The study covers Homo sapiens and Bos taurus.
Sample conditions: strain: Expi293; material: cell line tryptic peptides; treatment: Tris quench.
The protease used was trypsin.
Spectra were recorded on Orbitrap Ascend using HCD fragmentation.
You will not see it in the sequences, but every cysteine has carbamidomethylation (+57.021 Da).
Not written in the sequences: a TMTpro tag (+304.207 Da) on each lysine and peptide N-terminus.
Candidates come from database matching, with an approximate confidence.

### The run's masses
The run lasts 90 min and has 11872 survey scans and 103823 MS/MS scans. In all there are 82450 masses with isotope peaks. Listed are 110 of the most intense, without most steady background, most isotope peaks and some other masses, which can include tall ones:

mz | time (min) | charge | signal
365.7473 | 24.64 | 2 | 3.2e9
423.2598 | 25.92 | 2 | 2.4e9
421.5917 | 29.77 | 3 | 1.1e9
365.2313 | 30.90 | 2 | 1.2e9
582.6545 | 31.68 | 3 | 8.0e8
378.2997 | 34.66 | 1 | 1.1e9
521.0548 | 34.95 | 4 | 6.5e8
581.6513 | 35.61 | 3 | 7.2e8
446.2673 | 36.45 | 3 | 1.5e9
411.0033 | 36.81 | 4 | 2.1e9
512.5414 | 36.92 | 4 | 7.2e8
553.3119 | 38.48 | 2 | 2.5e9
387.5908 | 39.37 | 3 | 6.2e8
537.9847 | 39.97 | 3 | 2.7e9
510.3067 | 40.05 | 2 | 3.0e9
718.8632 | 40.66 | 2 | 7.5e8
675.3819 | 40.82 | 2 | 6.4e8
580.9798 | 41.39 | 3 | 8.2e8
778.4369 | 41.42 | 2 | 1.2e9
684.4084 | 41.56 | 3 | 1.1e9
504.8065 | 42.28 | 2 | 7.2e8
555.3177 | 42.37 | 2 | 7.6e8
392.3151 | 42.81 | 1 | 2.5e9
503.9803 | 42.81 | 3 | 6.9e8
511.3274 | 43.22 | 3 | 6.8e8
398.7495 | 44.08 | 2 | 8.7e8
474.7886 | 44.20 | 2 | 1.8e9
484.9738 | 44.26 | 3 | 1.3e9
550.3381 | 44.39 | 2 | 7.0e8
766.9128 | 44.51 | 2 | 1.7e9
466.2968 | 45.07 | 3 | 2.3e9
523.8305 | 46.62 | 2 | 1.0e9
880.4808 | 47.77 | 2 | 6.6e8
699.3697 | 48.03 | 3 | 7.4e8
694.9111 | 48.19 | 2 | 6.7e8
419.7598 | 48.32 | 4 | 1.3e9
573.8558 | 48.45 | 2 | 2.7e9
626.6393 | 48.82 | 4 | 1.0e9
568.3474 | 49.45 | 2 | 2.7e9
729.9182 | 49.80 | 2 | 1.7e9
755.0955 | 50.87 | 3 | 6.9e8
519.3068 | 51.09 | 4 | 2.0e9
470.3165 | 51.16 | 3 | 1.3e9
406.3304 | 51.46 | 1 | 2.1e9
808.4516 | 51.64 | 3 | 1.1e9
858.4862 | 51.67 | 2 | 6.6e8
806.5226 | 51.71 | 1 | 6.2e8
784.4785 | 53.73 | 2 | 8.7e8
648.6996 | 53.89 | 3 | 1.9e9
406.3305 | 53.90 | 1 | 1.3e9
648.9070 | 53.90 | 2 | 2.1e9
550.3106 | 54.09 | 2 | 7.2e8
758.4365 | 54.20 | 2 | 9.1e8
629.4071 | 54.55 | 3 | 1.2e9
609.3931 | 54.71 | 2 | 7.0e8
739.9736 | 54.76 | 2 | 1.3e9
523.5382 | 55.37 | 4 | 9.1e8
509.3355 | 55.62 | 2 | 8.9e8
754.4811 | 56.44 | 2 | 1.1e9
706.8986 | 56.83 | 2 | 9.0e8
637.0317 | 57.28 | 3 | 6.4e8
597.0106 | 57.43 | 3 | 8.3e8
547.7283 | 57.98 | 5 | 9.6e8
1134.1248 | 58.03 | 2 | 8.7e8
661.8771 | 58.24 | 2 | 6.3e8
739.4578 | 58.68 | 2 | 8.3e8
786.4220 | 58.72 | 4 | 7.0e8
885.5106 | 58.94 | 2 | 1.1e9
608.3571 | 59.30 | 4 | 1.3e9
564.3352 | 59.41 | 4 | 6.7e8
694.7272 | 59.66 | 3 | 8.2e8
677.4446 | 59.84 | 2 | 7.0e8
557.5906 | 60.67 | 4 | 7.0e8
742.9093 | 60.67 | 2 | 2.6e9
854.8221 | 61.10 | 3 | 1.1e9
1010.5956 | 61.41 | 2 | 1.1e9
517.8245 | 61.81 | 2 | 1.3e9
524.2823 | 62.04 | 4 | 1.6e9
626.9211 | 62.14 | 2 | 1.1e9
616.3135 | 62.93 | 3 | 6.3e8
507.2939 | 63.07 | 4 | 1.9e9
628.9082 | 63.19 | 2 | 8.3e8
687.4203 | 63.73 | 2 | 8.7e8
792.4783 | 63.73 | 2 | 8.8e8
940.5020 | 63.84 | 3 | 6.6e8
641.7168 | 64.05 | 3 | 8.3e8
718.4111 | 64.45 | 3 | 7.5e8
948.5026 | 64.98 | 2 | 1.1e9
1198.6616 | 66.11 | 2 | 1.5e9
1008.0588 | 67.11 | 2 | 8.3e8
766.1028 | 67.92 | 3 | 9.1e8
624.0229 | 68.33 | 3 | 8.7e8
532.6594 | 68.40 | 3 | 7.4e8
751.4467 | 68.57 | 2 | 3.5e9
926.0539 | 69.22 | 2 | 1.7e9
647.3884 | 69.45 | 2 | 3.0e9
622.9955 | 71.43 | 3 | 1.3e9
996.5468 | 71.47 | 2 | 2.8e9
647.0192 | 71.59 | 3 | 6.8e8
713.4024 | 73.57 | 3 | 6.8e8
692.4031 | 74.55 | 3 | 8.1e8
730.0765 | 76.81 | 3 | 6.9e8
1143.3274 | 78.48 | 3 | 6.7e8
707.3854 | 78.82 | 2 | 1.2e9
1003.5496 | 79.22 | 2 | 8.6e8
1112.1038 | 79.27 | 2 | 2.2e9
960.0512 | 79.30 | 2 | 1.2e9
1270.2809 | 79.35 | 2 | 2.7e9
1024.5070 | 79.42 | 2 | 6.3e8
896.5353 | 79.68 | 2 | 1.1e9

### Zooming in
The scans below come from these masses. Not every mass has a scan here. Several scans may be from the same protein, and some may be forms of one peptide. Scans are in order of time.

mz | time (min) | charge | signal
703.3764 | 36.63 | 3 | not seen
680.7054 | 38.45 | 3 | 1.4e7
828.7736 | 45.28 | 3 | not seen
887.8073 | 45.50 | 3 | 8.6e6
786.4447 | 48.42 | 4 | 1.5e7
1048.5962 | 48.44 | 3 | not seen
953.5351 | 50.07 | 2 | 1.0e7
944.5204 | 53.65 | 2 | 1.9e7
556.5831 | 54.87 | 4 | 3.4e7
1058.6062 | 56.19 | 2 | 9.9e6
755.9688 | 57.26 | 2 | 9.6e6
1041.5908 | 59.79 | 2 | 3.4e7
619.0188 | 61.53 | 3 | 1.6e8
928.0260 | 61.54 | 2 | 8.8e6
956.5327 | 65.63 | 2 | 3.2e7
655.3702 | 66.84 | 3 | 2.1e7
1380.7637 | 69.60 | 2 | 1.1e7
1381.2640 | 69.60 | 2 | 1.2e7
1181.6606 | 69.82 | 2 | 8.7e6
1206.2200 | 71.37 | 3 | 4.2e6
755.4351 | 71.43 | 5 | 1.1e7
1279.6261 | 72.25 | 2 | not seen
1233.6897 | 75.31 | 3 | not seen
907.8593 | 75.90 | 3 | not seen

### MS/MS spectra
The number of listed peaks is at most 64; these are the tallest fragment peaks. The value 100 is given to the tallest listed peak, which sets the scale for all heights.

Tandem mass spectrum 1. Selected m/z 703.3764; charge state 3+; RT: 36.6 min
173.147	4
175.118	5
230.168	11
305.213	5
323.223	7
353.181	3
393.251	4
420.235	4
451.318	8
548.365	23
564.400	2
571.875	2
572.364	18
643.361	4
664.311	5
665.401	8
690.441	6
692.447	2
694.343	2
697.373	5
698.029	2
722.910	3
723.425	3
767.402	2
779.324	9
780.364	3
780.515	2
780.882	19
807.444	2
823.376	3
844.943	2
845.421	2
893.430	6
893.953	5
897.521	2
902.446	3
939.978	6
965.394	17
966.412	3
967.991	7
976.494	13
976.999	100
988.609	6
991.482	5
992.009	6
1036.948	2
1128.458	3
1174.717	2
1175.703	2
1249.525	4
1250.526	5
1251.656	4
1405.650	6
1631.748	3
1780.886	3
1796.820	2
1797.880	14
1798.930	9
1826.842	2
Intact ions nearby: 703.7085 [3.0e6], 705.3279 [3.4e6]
Peptide call: DEDDADYKPK (confidence 99%)
Protein: DNA topoisomerase 1 (TOP1, P11387)
Marked peaks:
mz,ion
305.213,tag ion
420.235,b1
451.318,y1
548.365,y2
572.364,y4^2
664.311,b3
665.401,y6^2
697.373,precursor-H2O^3
722.910,y7^2
779.324,b4
780.882,b8^2
844.943,y9^2
965.394,b6
1128.458,b7

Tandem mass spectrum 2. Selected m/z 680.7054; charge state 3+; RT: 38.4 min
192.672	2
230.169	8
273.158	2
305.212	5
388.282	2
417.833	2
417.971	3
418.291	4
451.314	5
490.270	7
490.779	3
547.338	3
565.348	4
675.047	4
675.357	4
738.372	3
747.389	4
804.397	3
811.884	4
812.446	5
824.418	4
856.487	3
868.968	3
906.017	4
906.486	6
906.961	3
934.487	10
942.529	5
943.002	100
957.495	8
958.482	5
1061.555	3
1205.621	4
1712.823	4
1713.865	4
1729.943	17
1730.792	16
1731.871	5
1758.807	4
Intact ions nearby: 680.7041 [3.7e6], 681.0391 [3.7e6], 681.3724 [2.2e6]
Peptide call: LEVQATDREENK (confidence 90%)
Protein: DNA topoisomerase 1 (TOP1, P11387)
Marked peaks:
mz,ion
305.212,tag ion
418.291,b1
451.314,y1
490.270,y5^2
547.338,b2
565.348,y2
738.372,b10^2
747.389,y10^2
1061.555,b7

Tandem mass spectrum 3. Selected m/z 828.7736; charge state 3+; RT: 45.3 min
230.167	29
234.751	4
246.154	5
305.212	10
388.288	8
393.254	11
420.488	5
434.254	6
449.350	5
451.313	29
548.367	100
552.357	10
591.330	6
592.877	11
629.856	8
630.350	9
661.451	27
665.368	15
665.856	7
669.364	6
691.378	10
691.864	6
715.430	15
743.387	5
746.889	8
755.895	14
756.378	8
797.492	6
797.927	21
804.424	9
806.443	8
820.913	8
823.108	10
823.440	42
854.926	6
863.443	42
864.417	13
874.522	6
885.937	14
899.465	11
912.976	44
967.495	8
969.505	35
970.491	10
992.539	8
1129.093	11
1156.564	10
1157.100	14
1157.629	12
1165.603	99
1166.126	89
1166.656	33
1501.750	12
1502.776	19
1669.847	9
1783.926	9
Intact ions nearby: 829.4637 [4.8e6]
Peptide call: KDYNEAYNYYTK (confidence 80%)
Protein: DnaJ homolog subfamily C member 7 (DNAJC7, Q99615), if the peptide is right
Marked peaks:
mz,ion
305.212,tag ion
451.313,y1
552.357,y2
629.856,b5^2
665.368,b6^2
715.430,y3
746.889,b7^2
823.108,precursor-NH3^3
992.539,y5

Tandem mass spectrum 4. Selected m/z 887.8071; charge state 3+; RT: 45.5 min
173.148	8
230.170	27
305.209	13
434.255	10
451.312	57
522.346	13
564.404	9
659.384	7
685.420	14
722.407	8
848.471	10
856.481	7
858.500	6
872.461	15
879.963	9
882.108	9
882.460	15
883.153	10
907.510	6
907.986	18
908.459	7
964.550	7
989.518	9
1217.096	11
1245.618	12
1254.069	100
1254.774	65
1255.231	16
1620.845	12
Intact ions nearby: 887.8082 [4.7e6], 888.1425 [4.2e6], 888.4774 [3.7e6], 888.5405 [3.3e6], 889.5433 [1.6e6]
Peptide call: EAETFKEQGNAYYAK (confidence 90%)
Protein: DnaJ homolog subfamily C member 7 (DNAJC7, Q99615)
Marked peaks:
mz,ion
434.255,b1
451.312,y1
685.420,y3
722.407,b7^2
848.471,y4
882.460,b5

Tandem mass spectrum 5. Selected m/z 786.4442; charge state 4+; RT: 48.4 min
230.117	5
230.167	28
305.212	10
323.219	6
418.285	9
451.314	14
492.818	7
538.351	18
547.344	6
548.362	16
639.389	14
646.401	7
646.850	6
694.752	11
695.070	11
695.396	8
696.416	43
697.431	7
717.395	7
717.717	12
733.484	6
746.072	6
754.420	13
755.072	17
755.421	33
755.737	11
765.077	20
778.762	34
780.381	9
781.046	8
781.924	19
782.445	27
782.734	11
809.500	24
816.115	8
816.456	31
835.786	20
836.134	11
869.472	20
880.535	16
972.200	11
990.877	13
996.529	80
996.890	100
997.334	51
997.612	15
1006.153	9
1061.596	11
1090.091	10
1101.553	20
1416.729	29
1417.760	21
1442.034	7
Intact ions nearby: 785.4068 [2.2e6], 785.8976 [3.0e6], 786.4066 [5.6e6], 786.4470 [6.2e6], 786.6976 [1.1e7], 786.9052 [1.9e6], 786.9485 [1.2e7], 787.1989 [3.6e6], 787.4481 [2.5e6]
Peptide call: LEVQATDREENKQIALGTSK (confidence 99%)
Protein: DNA topoisomerase 1 (TOP1, P11387)
Marked peaks:
mz,ion
305.212,tag ion
451.314,y1
538.351,y2
547.344,b2
639.389,y3
646.401,b3
694.752,y13^3
696.416,y4
717.395,b13^3
755.072,b14^3
778.762,b15^3
809.500,y5
816.456,b16^3
880.535,y6
1061.596,b7
1090.091,y14-H2O^2

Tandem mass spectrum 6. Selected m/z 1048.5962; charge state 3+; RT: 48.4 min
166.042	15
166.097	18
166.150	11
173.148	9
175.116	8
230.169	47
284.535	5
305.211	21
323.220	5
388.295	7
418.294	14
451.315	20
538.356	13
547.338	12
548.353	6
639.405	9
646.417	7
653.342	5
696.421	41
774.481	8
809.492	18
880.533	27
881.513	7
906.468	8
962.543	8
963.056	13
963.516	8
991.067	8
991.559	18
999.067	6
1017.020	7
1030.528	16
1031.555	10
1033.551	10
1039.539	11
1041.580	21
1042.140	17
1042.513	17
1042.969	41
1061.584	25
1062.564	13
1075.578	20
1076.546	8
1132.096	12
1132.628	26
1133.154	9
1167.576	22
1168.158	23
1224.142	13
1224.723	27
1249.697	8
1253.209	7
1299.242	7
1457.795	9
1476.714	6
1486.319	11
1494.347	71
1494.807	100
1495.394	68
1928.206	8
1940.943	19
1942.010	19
Peptide call: LEVQATDREEN[Deamidated]KQIALGTSK (confidence 40%); or LEVQATDREENKQ[Deamidated]IALGTSK (confidence 30%); or LEVQATDREENKQIALGTSK isolated at M+1 (confidence 10%)
Protein: DNA topoisomerase 1 (TOP1, P11387), if the peptide is right
Marked peaks under the best match:
mz,ion
418.294,b1
451.315,y1
538.356,y2
547.338,b2
639.405,y3
646.417,b3
696.421,y4
774.481,b4
809.492,y5
880.533,y6
1061.584,b7
1132.628,b14^2
1168.158,b15^2
1249.697,y17^2
1253.209,b17^2
1299.242,y18^2

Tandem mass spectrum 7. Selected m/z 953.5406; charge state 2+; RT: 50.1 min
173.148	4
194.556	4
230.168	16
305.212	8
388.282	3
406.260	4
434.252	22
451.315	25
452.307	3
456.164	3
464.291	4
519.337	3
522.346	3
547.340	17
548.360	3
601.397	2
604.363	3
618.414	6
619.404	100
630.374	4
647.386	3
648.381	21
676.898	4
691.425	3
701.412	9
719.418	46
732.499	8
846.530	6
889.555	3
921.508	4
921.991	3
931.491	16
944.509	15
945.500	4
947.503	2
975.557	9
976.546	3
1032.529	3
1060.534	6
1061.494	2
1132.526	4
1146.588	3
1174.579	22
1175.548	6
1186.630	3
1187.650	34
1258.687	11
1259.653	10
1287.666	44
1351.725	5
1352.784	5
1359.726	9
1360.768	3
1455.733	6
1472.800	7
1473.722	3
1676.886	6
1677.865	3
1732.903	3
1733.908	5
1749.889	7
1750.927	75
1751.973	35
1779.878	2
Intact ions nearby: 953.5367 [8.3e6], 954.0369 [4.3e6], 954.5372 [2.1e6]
Peptide call: ELTAPDENIPAK (confidence 99%)
Protein: DNA topoisomerase 1 (TOP1, P11387)
Marked peaks:
mz,ion
305.212,tag ion
406.260,a1
434.252,b1
451.315,y1
519.337,a2
522.346,y2
547.340,b2
601.397,y3-H2O
619.404,y3
630.374,b3-H2O
648.381,b3
691.425,a4
701.412,b4-H2O
719.418,b4
732.499,y4
846.530,y5
931.491,b6
975.557,y6
1060.534,b7
1146.588,a8
1174.579,b8
1187.650,y8
1258.687,y9
1287.666,b9
1359.726,y10
1455.733,b11
1472.800,y11

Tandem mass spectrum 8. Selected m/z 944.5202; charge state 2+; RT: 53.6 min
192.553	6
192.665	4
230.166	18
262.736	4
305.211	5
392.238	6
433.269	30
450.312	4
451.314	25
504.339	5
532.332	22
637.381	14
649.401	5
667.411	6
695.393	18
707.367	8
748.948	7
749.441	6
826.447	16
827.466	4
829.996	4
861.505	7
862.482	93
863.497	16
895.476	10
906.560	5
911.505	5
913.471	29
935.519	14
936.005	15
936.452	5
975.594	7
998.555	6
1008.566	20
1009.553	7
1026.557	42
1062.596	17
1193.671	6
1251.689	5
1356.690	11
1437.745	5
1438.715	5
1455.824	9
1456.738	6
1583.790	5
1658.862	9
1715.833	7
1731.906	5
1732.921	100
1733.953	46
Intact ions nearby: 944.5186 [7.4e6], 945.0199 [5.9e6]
Peptide call: QVYMSLPQGEK (confidence 99%)
Protein: Glutamine synthetase (GLUL, P15104)
Marked peaks:
mz,ion
305.211,tag ion
433.269,b1
451.314,y1
504.339,a2
532.332,b2
637.381,y3
667.411,a3
695.393,b3
826.447,b4
862.482,y5
895.476,b5-H2O
913.471,b5
935.519,precursor-H2O^2
936.005,precursor-NH3^2
975.594,y6
998.555,a6
1008.566,b6-H2O
1009.553,b6-NH3
1026.557,b6
1062.596,y7
1193.671,y8
1251.689,b8
1356.690,y9
1437.745,b10

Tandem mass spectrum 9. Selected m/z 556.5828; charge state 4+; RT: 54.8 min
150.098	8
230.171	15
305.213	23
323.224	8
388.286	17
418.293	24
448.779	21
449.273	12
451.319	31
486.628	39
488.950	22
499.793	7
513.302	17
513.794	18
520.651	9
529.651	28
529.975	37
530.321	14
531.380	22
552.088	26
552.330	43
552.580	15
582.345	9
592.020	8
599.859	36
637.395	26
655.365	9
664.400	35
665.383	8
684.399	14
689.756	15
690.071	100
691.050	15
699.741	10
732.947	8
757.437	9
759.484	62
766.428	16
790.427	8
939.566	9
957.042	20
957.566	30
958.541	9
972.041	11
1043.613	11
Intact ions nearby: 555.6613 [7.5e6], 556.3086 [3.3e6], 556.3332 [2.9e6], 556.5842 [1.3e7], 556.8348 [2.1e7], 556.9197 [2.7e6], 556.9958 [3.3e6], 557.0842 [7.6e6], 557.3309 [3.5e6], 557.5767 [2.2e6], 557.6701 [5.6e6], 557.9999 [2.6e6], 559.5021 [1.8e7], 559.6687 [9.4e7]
Peptide call: ILLDHEKEWK (confidence 65%); or IILDHEKEWK (confidence 30%)
I/L variants: identical fragment masses.
Protein: Arginine--tRNA ligase, cytoplasmic (RARS1, P54136)
Marked peaks under the best match:
mz,ion
305.213,tag ion
418.293,b1
448.779,b5^2
451.319,y1
486.628,b7^3
488.950,y6^3
513.302,b6^2
529.651,b8^3
531.380,b2
552.088,precursor-H2O^4
552.330,precursor-NH3^4
552.580,precursor-NH3^4 isotope
637.395,y2
664.400,y5^2
759.484,b4
766.428,y3
790.427,y7^2

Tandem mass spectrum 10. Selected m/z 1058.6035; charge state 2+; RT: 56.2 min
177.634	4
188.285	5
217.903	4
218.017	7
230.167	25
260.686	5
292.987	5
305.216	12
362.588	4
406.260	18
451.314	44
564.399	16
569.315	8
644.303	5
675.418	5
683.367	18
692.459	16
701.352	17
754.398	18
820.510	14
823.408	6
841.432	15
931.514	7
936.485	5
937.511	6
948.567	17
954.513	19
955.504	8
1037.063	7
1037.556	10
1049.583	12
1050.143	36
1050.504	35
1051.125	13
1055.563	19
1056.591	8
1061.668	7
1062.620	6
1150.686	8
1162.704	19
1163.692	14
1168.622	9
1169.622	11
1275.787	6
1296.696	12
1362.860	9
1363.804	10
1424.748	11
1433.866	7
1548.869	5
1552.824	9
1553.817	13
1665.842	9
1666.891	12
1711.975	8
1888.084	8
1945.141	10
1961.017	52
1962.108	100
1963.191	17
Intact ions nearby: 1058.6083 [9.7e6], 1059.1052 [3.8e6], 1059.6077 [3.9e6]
Peptide call: TYNASITLQQQLK (confidence 99%)
Protein: DNA topoisomerase 1 (TOP1, P11387)
Marked peaks:
mz,ion
406.260,b1
451.314,y1
564.399,y2
569.315,b2
683.367,b3
692.459,y3
754.398,b4
820.510,y4
823.408,b5-H2O
841.432,b5
937.511,b6-NH3
948.567,y5
954.513,b6
1037.556,b7-H2O
1055.563,b7
1061.668,y6
1162.704,y7
1168.622,b8
1169.622,b8 isotope
1275.787,y8
1296.696,b9
1424.748,b10
1433.866,y10
1552.824,b11
1553.817,b11 isotope

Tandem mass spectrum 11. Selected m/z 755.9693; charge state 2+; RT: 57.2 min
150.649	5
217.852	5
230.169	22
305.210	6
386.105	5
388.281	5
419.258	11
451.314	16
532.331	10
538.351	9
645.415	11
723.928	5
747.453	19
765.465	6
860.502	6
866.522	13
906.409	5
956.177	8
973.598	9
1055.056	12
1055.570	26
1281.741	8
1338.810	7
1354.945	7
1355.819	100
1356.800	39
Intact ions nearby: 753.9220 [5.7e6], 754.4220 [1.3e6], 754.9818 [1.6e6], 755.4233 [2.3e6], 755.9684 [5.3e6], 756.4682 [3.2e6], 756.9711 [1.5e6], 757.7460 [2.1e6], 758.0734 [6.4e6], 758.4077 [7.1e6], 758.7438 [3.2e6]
Peptide call: NIITNLSK (confidence 99%)
Protein: DNA topoisomerase 1 (TOP1, P11387)
Marked peaks:
mz,ion
305.210,tag ion
419.258,b1
451.314,y1
532.331,b2
538.351,y2
645.415,b3
747.453,precursor-NH3^2
765.465,y4
860.502,b5
866.522,y5
973.598,b6

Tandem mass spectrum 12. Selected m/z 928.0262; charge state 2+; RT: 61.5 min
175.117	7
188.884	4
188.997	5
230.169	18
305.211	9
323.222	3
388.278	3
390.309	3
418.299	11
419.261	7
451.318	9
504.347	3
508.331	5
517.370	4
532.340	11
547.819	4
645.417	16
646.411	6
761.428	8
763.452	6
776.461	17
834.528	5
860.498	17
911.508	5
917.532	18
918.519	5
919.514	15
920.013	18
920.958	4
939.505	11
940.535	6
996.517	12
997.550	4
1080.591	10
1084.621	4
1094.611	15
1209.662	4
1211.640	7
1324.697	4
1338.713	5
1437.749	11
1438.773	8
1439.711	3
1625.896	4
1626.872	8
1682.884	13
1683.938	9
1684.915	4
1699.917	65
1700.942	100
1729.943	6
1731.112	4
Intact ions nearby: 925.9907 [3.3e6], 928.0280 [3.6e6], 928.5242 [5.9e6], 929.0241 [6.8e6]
Peptide call: LVEDMENKIR (confidence 99%)
Protein: F-actin-capping protein subunit beta (CAPZB, P47756)
Marked peaks:
mz,ion
175.117,y1
390.309,a1
418.299,b1
517.370,b2
547.819,y6^2
646.411,b3
761.428,b4
919.514,precursor-NH3^2
920.013,precursor-NH3^2 isotope
1094.611,y6
1209.662,y7
1338.713,y8
1437.749,y9

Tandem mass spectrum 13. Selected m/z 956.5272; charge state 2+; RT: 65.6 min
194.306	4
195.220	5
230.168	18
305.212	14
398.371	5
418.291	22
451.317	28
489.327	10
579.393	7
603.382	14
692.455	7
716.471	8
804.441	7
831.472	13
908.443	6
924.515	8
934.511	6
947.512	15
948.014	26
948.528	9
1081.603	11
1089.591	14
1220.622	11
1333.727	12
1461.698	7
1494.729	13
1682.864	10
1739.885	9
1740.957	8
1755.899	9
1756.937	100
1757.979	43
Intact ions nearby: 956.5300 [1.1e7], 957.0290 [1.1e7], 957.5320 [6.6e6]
Peptide call: LANIDEEMLQK (confidence 99%)
Protein: Arginine--tRNA ligase, cytoplasmic (RARS1, P54136)
Marked peaks:
mz,ion
418.291,b1
451.317,y1
489.327,b2
579.393,y2
603.382,b3
692.455,y3
716.471,b4
948.014,precursor-NH3^2
1081.603,y6
1089.591,b7
1220.622,b8
1333.727,b9

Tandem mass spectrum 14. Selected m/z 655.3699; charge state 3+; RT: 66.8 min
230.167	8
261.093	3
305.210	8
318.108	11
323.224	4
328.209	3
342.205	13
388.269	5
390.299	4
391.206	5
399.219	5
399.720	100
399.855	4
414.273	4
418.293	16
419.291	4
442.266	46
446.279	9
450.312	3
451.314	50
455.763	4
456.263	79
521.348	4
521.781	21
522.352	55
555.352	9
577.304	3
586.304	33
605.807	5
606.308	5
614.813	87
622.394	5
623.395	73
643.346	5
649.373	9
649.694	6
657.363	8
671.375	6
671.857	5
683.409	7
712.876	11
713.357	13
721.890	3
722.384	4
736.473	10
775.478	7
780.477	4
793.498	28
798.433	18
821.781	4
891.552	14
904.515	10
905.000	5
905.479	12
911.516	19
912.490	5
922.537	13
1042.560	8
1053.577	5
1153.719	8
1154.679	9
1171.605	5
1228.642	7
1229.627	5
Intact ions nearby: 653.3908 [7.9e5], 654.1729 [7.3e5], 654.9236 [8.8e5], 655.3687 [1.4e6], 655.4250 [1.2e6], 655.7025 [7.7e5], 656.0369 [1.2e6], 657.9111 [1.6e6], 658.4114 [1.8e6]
Peptide call: HLQDLMEGLTAK (confidence 99%)
Protein: DNA topoisomerase 1 (TOP1, P11387)
Marked peaks:
mz,ion
305.210,tag ion
318.108,internal-MEG
342.205,b3^2
391.206,b4-NH3^2
399.720,b4^2
414.273,a1
442.266,b1
451.314,y1
456.263,b5^2
521.781,b6^2
522.352,y2
555.352,b2
577.304,b7-H2O^2
586.304,b7^2
605.807,b8-H2O^2
606.308,b8-NH3^2
614.813,b8^2
623.395,y3
649.373,precursor-H2O^3
649.694,precursor-NH3^3
683.409,b3
712.876,b10-H2O^2
713.357,b10-NH3^2
721.890,b10^2
736.473,y4
775.478,y5-H2O
793.498,y5
798.433,b4
904.515,y6-H2O
911.516,b5
922.537,y6
1042.560,b6
1053.577,y7
1171.605,b7
1228.642,b8

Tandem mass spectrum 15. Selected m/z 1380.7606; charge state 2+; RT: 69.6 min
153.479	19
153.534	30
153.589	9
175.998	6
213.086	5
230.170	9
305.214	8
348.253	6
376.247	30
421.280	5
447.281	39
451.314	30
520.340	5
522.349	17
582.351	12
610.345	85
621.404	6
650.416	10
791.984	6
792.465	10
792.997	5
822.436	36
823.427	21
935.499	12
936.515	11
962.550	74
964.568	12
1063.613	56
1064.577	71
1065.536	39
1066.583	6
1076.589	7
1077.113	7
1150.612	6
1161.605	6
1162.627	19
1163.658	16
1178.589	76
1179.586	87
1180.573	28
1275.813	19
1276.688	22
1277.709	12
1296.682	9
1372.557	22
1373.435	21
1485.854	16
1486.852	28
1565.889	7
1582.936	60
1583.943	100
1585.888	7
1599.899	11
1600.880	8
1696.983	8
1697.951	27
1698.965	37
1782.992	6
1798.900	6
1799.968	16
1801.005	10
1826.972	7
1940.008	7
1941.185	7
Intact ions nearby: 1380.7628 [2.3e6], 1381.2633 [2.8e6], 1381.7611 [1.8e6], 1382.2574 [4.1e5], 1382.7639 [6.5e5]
Peptide call: AAYPDLENPPLLVTPSQQAK (confidence 99%)
Protein: Arginine--tRNA ligase, cytoplasmic (RARS1, P54136)
Marked peaks:
mz,ion
213.086,internal-PD
305.214,tag ion
348.253,a1
376.247,b1
421.280,internal-PPLL
447.281,b2
451.314,y1
522.349,y2
582.351,a3
610.345,b3
650.416,y3
791.984,y12^2
822.436,b5
935.499,b6
962.550,y6
1063.613,y7
1064.577,b7
1178.589,b8
1179.586,b8 isotope
1485.854,y11
1486.852,y11 isotope
1565.889,y12-NH3
1582.936,y12
1583.943,y12 isotope
1696.983,y13
1697.951,b13
1698.965,b13 isotope

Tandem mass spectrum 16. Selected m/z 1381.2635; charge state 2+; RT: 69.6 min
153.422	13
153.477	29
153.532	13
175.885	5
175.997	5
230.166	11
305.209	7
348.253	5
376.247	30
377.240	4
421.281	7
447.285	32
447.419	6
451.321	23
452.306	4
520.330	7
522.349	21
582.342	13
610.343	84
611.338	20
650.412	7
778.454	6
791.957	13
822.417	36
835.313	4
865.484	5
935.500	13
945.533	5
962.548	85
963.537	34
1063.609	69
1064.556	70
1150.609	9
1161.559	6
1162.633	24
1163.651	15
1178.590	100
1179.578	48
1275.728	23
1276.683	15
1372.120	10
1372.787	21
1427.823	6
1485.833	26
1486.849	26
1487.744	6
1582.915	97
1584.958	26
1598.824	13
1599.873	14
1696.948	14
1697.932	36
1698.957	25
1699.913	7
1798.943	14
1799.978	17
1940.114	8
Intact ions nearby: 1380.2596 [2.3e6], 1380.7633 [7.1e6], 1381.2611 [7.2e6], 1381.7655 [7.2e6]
Peptide call: AAYPDLENPPLLVTPSQQAK isolated at M+1 (confidence 70%); or AAYPDLEN[Deamidated]PPLLVTPSQQAK (confidence 20%)
The extra dalton could be deamidation or an isotope peak.
Protein: Arginine--tRNA ligase, cytoplasmic (RARS1, P54136)
Marked peaks under the best match:
mz,ion
305.209,tag ion
348.253,a1
376.247,b1
447.285,b2
451.321,y1
522.349,y2
582.342,a3
610.343,b3
650.412,y3
778.454,y4
791.957,y12^2
822.417,b5
865.484,y5
935.500,b6
945.533,y6-NH3
962.548,y6
1063.609,y7
1064.556,b7
1161.559,b8-NH3
1178.590,b8
1275.728,y9
1582.915,y12
1696.948,y13
1697.932,b13
1798.943,b14

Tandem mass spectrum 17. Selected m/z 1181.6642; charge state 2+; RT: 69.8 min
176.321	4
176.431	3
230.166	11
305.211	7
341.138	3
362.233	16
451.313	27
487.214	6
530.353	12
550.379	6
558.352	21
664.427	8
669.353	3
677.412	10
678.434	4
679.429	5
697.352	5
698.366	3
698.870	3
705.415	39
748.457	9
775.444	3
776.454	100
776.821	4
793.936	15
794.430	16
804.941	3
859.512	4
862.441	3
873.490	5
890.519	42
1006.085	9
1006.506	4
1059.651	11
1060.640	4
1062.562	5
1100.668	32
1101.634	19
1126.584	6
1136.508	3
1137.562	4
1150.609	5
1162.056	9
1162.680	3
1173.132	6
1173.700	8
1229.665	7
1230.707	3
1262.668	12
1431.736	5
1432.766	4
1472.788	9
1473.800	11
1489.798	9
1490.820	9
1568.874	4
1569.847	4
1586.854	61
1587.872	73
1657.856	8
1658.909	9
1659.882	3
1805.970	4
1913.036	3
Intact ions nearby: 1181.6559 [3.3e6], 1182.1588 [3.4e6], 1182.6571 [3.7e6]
Peptide call: GPVFAPPYEPLPENVK (confidence 99%)
Protein: DNA topoisomerase 1 (TOP1, P11387)
Marked peaks:
mz,ion
305.211,tag ion
362.233,b1
451.313,y1
487.214,internal-PPYE
530.353,a3
550.379,y2
558.352,b3
664.427,y3
697.352,internal-PPYEPL
705.415,b4
748.457,a5
775.444,y4-H2O
776.454,b5
793.936,y11^2
873.490,y5-NH3
890.519,y5
1100.668,y7
1173.132,precursor-NH3^2
1262.668,b9
1472.788,b11
1473.800,b11 isotope
1489.798,y10
1568.874,y11-H2O
1569.847,b12
1586.854,y11

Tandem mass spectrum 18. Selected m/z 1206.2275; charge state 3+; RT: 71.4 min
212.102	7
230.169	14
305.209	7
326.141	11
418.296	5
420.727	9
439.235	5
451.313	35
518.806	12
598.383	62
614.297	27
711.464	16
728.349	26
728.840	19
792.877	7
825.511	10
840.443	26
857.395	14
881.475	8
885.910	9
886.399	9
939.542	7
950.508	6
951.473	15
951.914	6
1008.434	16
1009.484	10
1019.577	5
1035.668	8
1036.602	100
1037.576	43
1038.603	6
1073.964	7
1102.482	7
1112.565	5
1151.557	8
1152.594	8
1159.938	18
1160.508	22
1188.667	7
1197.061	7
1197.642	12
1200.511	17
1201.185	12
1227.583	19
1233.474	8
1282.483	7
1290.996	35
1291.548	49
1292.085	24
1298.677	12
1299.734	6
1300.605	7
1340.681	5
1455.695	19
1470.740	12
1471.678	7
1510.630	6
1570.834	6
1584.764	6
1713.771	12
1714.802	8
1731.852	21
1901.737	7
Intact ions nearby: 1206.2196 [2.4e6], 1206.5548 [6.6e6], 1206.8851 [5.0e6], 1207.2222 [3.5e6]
Peptide call: TRYDSGQDLDEEGMNMGDFDPNNIFK (confidence 99%)
Protein: DnaJ homolog subfamily C member 7 (DNAJC7, Q99615)
Marked peaks:
mz,ion
212.102,internal-PN
326.141,internal-PNN
420.727,b4^2
451.313,y1
518.806,y6^2
598.383,y2
614.297,b8^2
711.464,y3
728.349,b10^2
792.877,b11^2
825.511,y4
840.443,b4
857.395,b12^2
885.910,b13^2
939.542,y5
1008.434,b15^2
1019.577,y6-NH3
1036.602,y6
1073.964,b16^2
1102.482,b17^2
1112.565,b7
1227.583,b8
1298.677,y8
1340.681,b9
1455.695,b10
1470.740,y10
1584.764,b11
1713.771,b12

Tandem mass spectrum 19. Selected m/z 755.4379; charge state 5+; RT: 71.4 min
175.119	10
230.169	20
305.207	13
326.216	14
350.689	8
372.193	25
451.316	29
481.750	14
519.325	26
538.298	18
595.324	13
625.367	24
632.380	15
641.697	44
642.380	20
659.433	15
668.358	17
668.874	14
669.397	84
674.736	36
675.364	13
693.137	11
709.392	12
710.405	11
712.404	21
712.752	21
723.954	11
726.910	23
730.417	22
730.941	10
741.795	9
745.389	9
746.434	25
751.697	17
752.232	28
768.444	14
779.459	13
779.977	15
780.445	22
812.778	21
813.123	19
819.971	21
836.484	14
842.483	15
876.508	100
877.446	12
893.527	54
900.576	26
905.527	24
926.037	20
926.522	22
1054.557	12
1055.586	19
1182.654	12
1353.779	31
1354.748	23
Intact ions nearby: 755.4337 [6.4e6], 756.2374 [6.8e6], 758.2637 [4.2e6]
Peptide call: LAGLLQHPDPIVINHVISVDPNDQKK (confidence 90%)
Protein: SWI/SNF-related matrix-associated actin-dependent regulator of chromatin subfamily D member 2 (SMARCD2, Q92925)
Marked peaks:
mz,ion
451.316,y1
519.325,b7^2
625.367,b9^2
641.697,b15^3
659.433,b4
669.397,y6^2
674.736,b16^3
726.910,y7^2
730.417,b11^2
779.977,b12^2
819.971,y9^2
876.508,y10^2
893.527,b14^2
900.576,b6
926.037,y11^2

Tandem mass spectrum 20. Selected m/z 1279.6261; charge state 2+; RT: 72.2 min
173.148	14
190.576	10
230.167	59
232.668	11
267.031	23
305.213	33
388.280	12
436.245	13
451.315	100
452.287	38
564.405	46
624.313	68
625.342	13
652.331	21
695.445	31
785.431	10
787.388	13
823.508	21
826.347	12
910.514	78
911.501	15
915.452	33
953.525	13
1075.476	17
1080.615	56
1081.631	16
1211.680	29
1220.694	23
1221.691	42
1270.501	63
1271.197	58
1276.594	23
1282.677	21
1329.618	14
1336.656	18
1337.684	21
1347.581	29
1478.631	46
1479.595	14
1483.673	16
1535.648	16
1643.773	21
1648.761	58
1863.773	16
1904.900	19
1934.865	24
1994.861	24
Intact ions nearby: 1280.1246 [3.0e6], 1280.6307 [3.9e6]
Peptide call: FGDYQCNSAMGISQMLK (confidence 99%)
Protein: Arginine--tRNA ligase, cytoplasmic (RARS1, P54136)
Marked peaks:
mz,ion
305.213,tag ion
451.315,y1
452.287,b1
564.405,y2
695.445,y3
787.388,b4
823.508,y4
915.452,b5
1075.476,b6
1211.680,y8
1347.581,b9
1478.631,b10
1535.648,b11
1648.761,b12
1994.861,b15

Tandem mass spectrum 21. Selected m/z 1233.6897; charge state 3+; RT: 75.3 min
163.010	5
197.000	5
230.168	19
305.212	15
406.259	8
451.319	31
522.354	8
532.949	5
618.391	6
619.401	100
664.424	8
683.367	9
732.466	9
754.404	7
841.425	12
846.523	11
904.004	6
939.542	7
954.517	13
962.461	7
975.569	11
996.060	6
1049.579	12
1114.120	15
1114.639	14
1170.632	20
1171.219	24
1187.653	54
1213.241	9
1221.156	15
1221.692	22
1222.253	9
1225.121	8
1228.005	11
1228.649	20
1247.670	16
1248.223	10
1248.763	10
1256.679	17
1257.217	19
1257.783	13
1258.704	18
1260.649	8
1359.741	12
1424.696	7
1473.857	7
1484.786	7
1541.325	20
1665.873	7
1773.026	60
Against scan 10, this peptide measures about 1582.85 Da heavier. The peaks in common include scan 10's b1, b3, b4, b5, b6 and y1.
Peptide call: TYNASITLQQQLKELTAPDENIPAK (confidence 99%)
Protein: DNA topoisomerase 1 (TOP1, P11387)
Marked peaks:
mz,ion
305.212,tag ion
406.259,b1
451.319,y1
522.354,y2
619.401,y3
683.367,b3
754.404,b4
841.425,b5
846.523,y5
954.517,b6
975.569,y6
1114.120,b14^2
1170.632,y8-NH3
1187.653,y8
1228.005,precursor-NH3^3
1248.223,b17-NH3^2
1257.217,y17-H2O^2
1258.704,y9
1359.741,y10
1665.873,b12

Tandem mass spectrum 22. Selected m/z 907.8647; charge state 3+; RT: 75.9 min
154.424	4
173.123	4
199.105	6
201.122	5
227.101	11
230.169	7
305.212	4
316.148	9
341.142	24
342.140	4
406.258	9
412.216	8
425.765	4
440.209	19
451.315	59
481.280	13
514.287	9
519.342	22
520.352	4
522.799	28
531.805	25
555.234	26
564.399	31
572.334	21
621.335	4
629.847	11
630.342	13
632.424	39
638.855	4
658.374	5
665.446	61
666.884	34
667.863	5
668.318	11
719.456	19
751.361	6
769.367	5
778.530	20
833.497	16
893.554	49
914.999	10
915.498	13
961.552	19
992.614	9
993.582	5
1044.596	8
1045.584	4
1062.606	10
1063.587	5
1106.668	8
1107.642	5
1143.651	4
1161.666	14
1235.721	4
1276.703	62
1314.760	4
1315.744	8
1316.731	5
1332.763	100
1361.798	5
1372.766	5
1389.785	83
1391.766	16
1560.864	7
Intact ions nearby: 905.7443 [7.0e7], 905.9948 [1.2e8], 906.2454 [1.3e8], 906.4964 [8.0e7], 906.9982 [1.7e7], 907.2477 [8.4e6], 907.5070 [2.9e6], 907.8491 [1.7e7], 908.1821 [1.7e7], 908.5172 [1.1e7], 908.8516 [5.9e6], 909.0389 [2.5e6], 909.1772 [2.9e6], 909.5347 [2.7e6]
Peptide call: unassigned
A peptide near this m/z would explain some peaks: TILSNQTVDIPENVDITLK [z=3] - y4 778.530, b7 1062.606, y7 1106.668, y8 1235.721, b9 1276.703, y9 1332.763, b10 1389.785

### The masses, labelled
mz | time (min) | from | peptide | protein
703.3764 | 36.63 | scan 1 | DEDDADYKPK | TOP1
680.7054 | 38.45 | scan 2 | LEVQATDREENK | TOP1
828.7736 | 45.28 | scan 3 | KDYNEAYNYYTK (uncertain) | DNAJC7, if the peptide is right
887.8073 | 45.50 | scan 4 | EAETFKEQGNAYYAK | DNAJC7
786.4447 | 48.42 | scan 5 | LEVQATDREENKQIALGTSK | TOP1
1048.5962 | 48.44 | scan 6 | LEVQATDREEN[Deamidated]KQIALGTSK (only a guess) | TOP1, if the peptide is right
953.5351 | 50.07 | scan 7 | ELTAPDENIPAK | TOP1
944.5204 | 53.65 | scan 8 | QVYMSLPQGEK | GLUL
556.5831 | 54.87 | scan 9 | ILLDHEKEWK (I or L uncertain) | RARS1
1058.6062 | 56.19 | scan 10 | TYNASITLQQQLK | TOP1
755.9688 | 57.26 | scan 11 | NIITNLSK | TOP1
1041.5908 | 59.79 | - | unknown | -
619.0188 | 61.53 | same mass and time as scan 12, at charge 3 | LVEDMENKIR | CAPZB
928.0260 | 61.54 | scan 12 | LVEDMENKIR | CAPZB
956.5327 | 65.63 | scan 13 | LANIDEEMLQK | RARS1
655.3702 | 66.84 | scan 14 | HLQDLMEGLTAK | TOP1
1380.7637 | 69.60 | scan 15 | AAYPDLENPPLLVTPSQQAK | RARS1
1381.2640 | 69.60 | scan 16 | AAYPDLENPPLLVTPSQQAK isolated at M+1 (uncertain) | RARS1
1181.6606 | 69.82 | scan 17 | GPVFAPPYEPLPENVK | TOP1
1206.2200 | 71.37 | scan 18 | TRYDSGQDLDEEGMNMGDFDPNNIFK | DNAJC7
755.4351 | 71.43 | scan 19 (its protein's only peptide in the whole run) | LAGLLQHPDPIVINHVISVDPNDQKK | SMARCD2 (rests on one peptide)
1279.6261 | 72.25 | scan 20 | FGDYQCNSAMGISQMLK | RARS1
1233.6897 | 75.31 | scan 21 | TYNASITLQQQLKELTAPDENIPAK | TOP1
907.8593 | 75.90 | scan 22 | unknown | -

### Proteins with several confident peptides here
- Scans 1, 2, 5, 7, 10, 11, 14, 17 and 21: 9 peptides of DNA topoisomerase 1 (TOP1, P11387). These scans cover residues 141-150, 224-239, 292-299, 576-587, 591-615 and 701-720 of its 765 residues. Scan 6 may belong here too.
- Scans 4 and 18: 2 peptides of DnaJ homolog subfamily C member 7 (DNAJC7, Q99615). These scans cover residues 27-41 and 445-470 of its 494 residues. Scan 3 may belong here too.
- Scans 9, 13, 15, 16 and 20: 4 peptides of Arginine--tRNA ligase, cytoplasmic (RARS1, P54136). These scans cover residues 90-126, 547-557 and 564-573 of its 660 residues.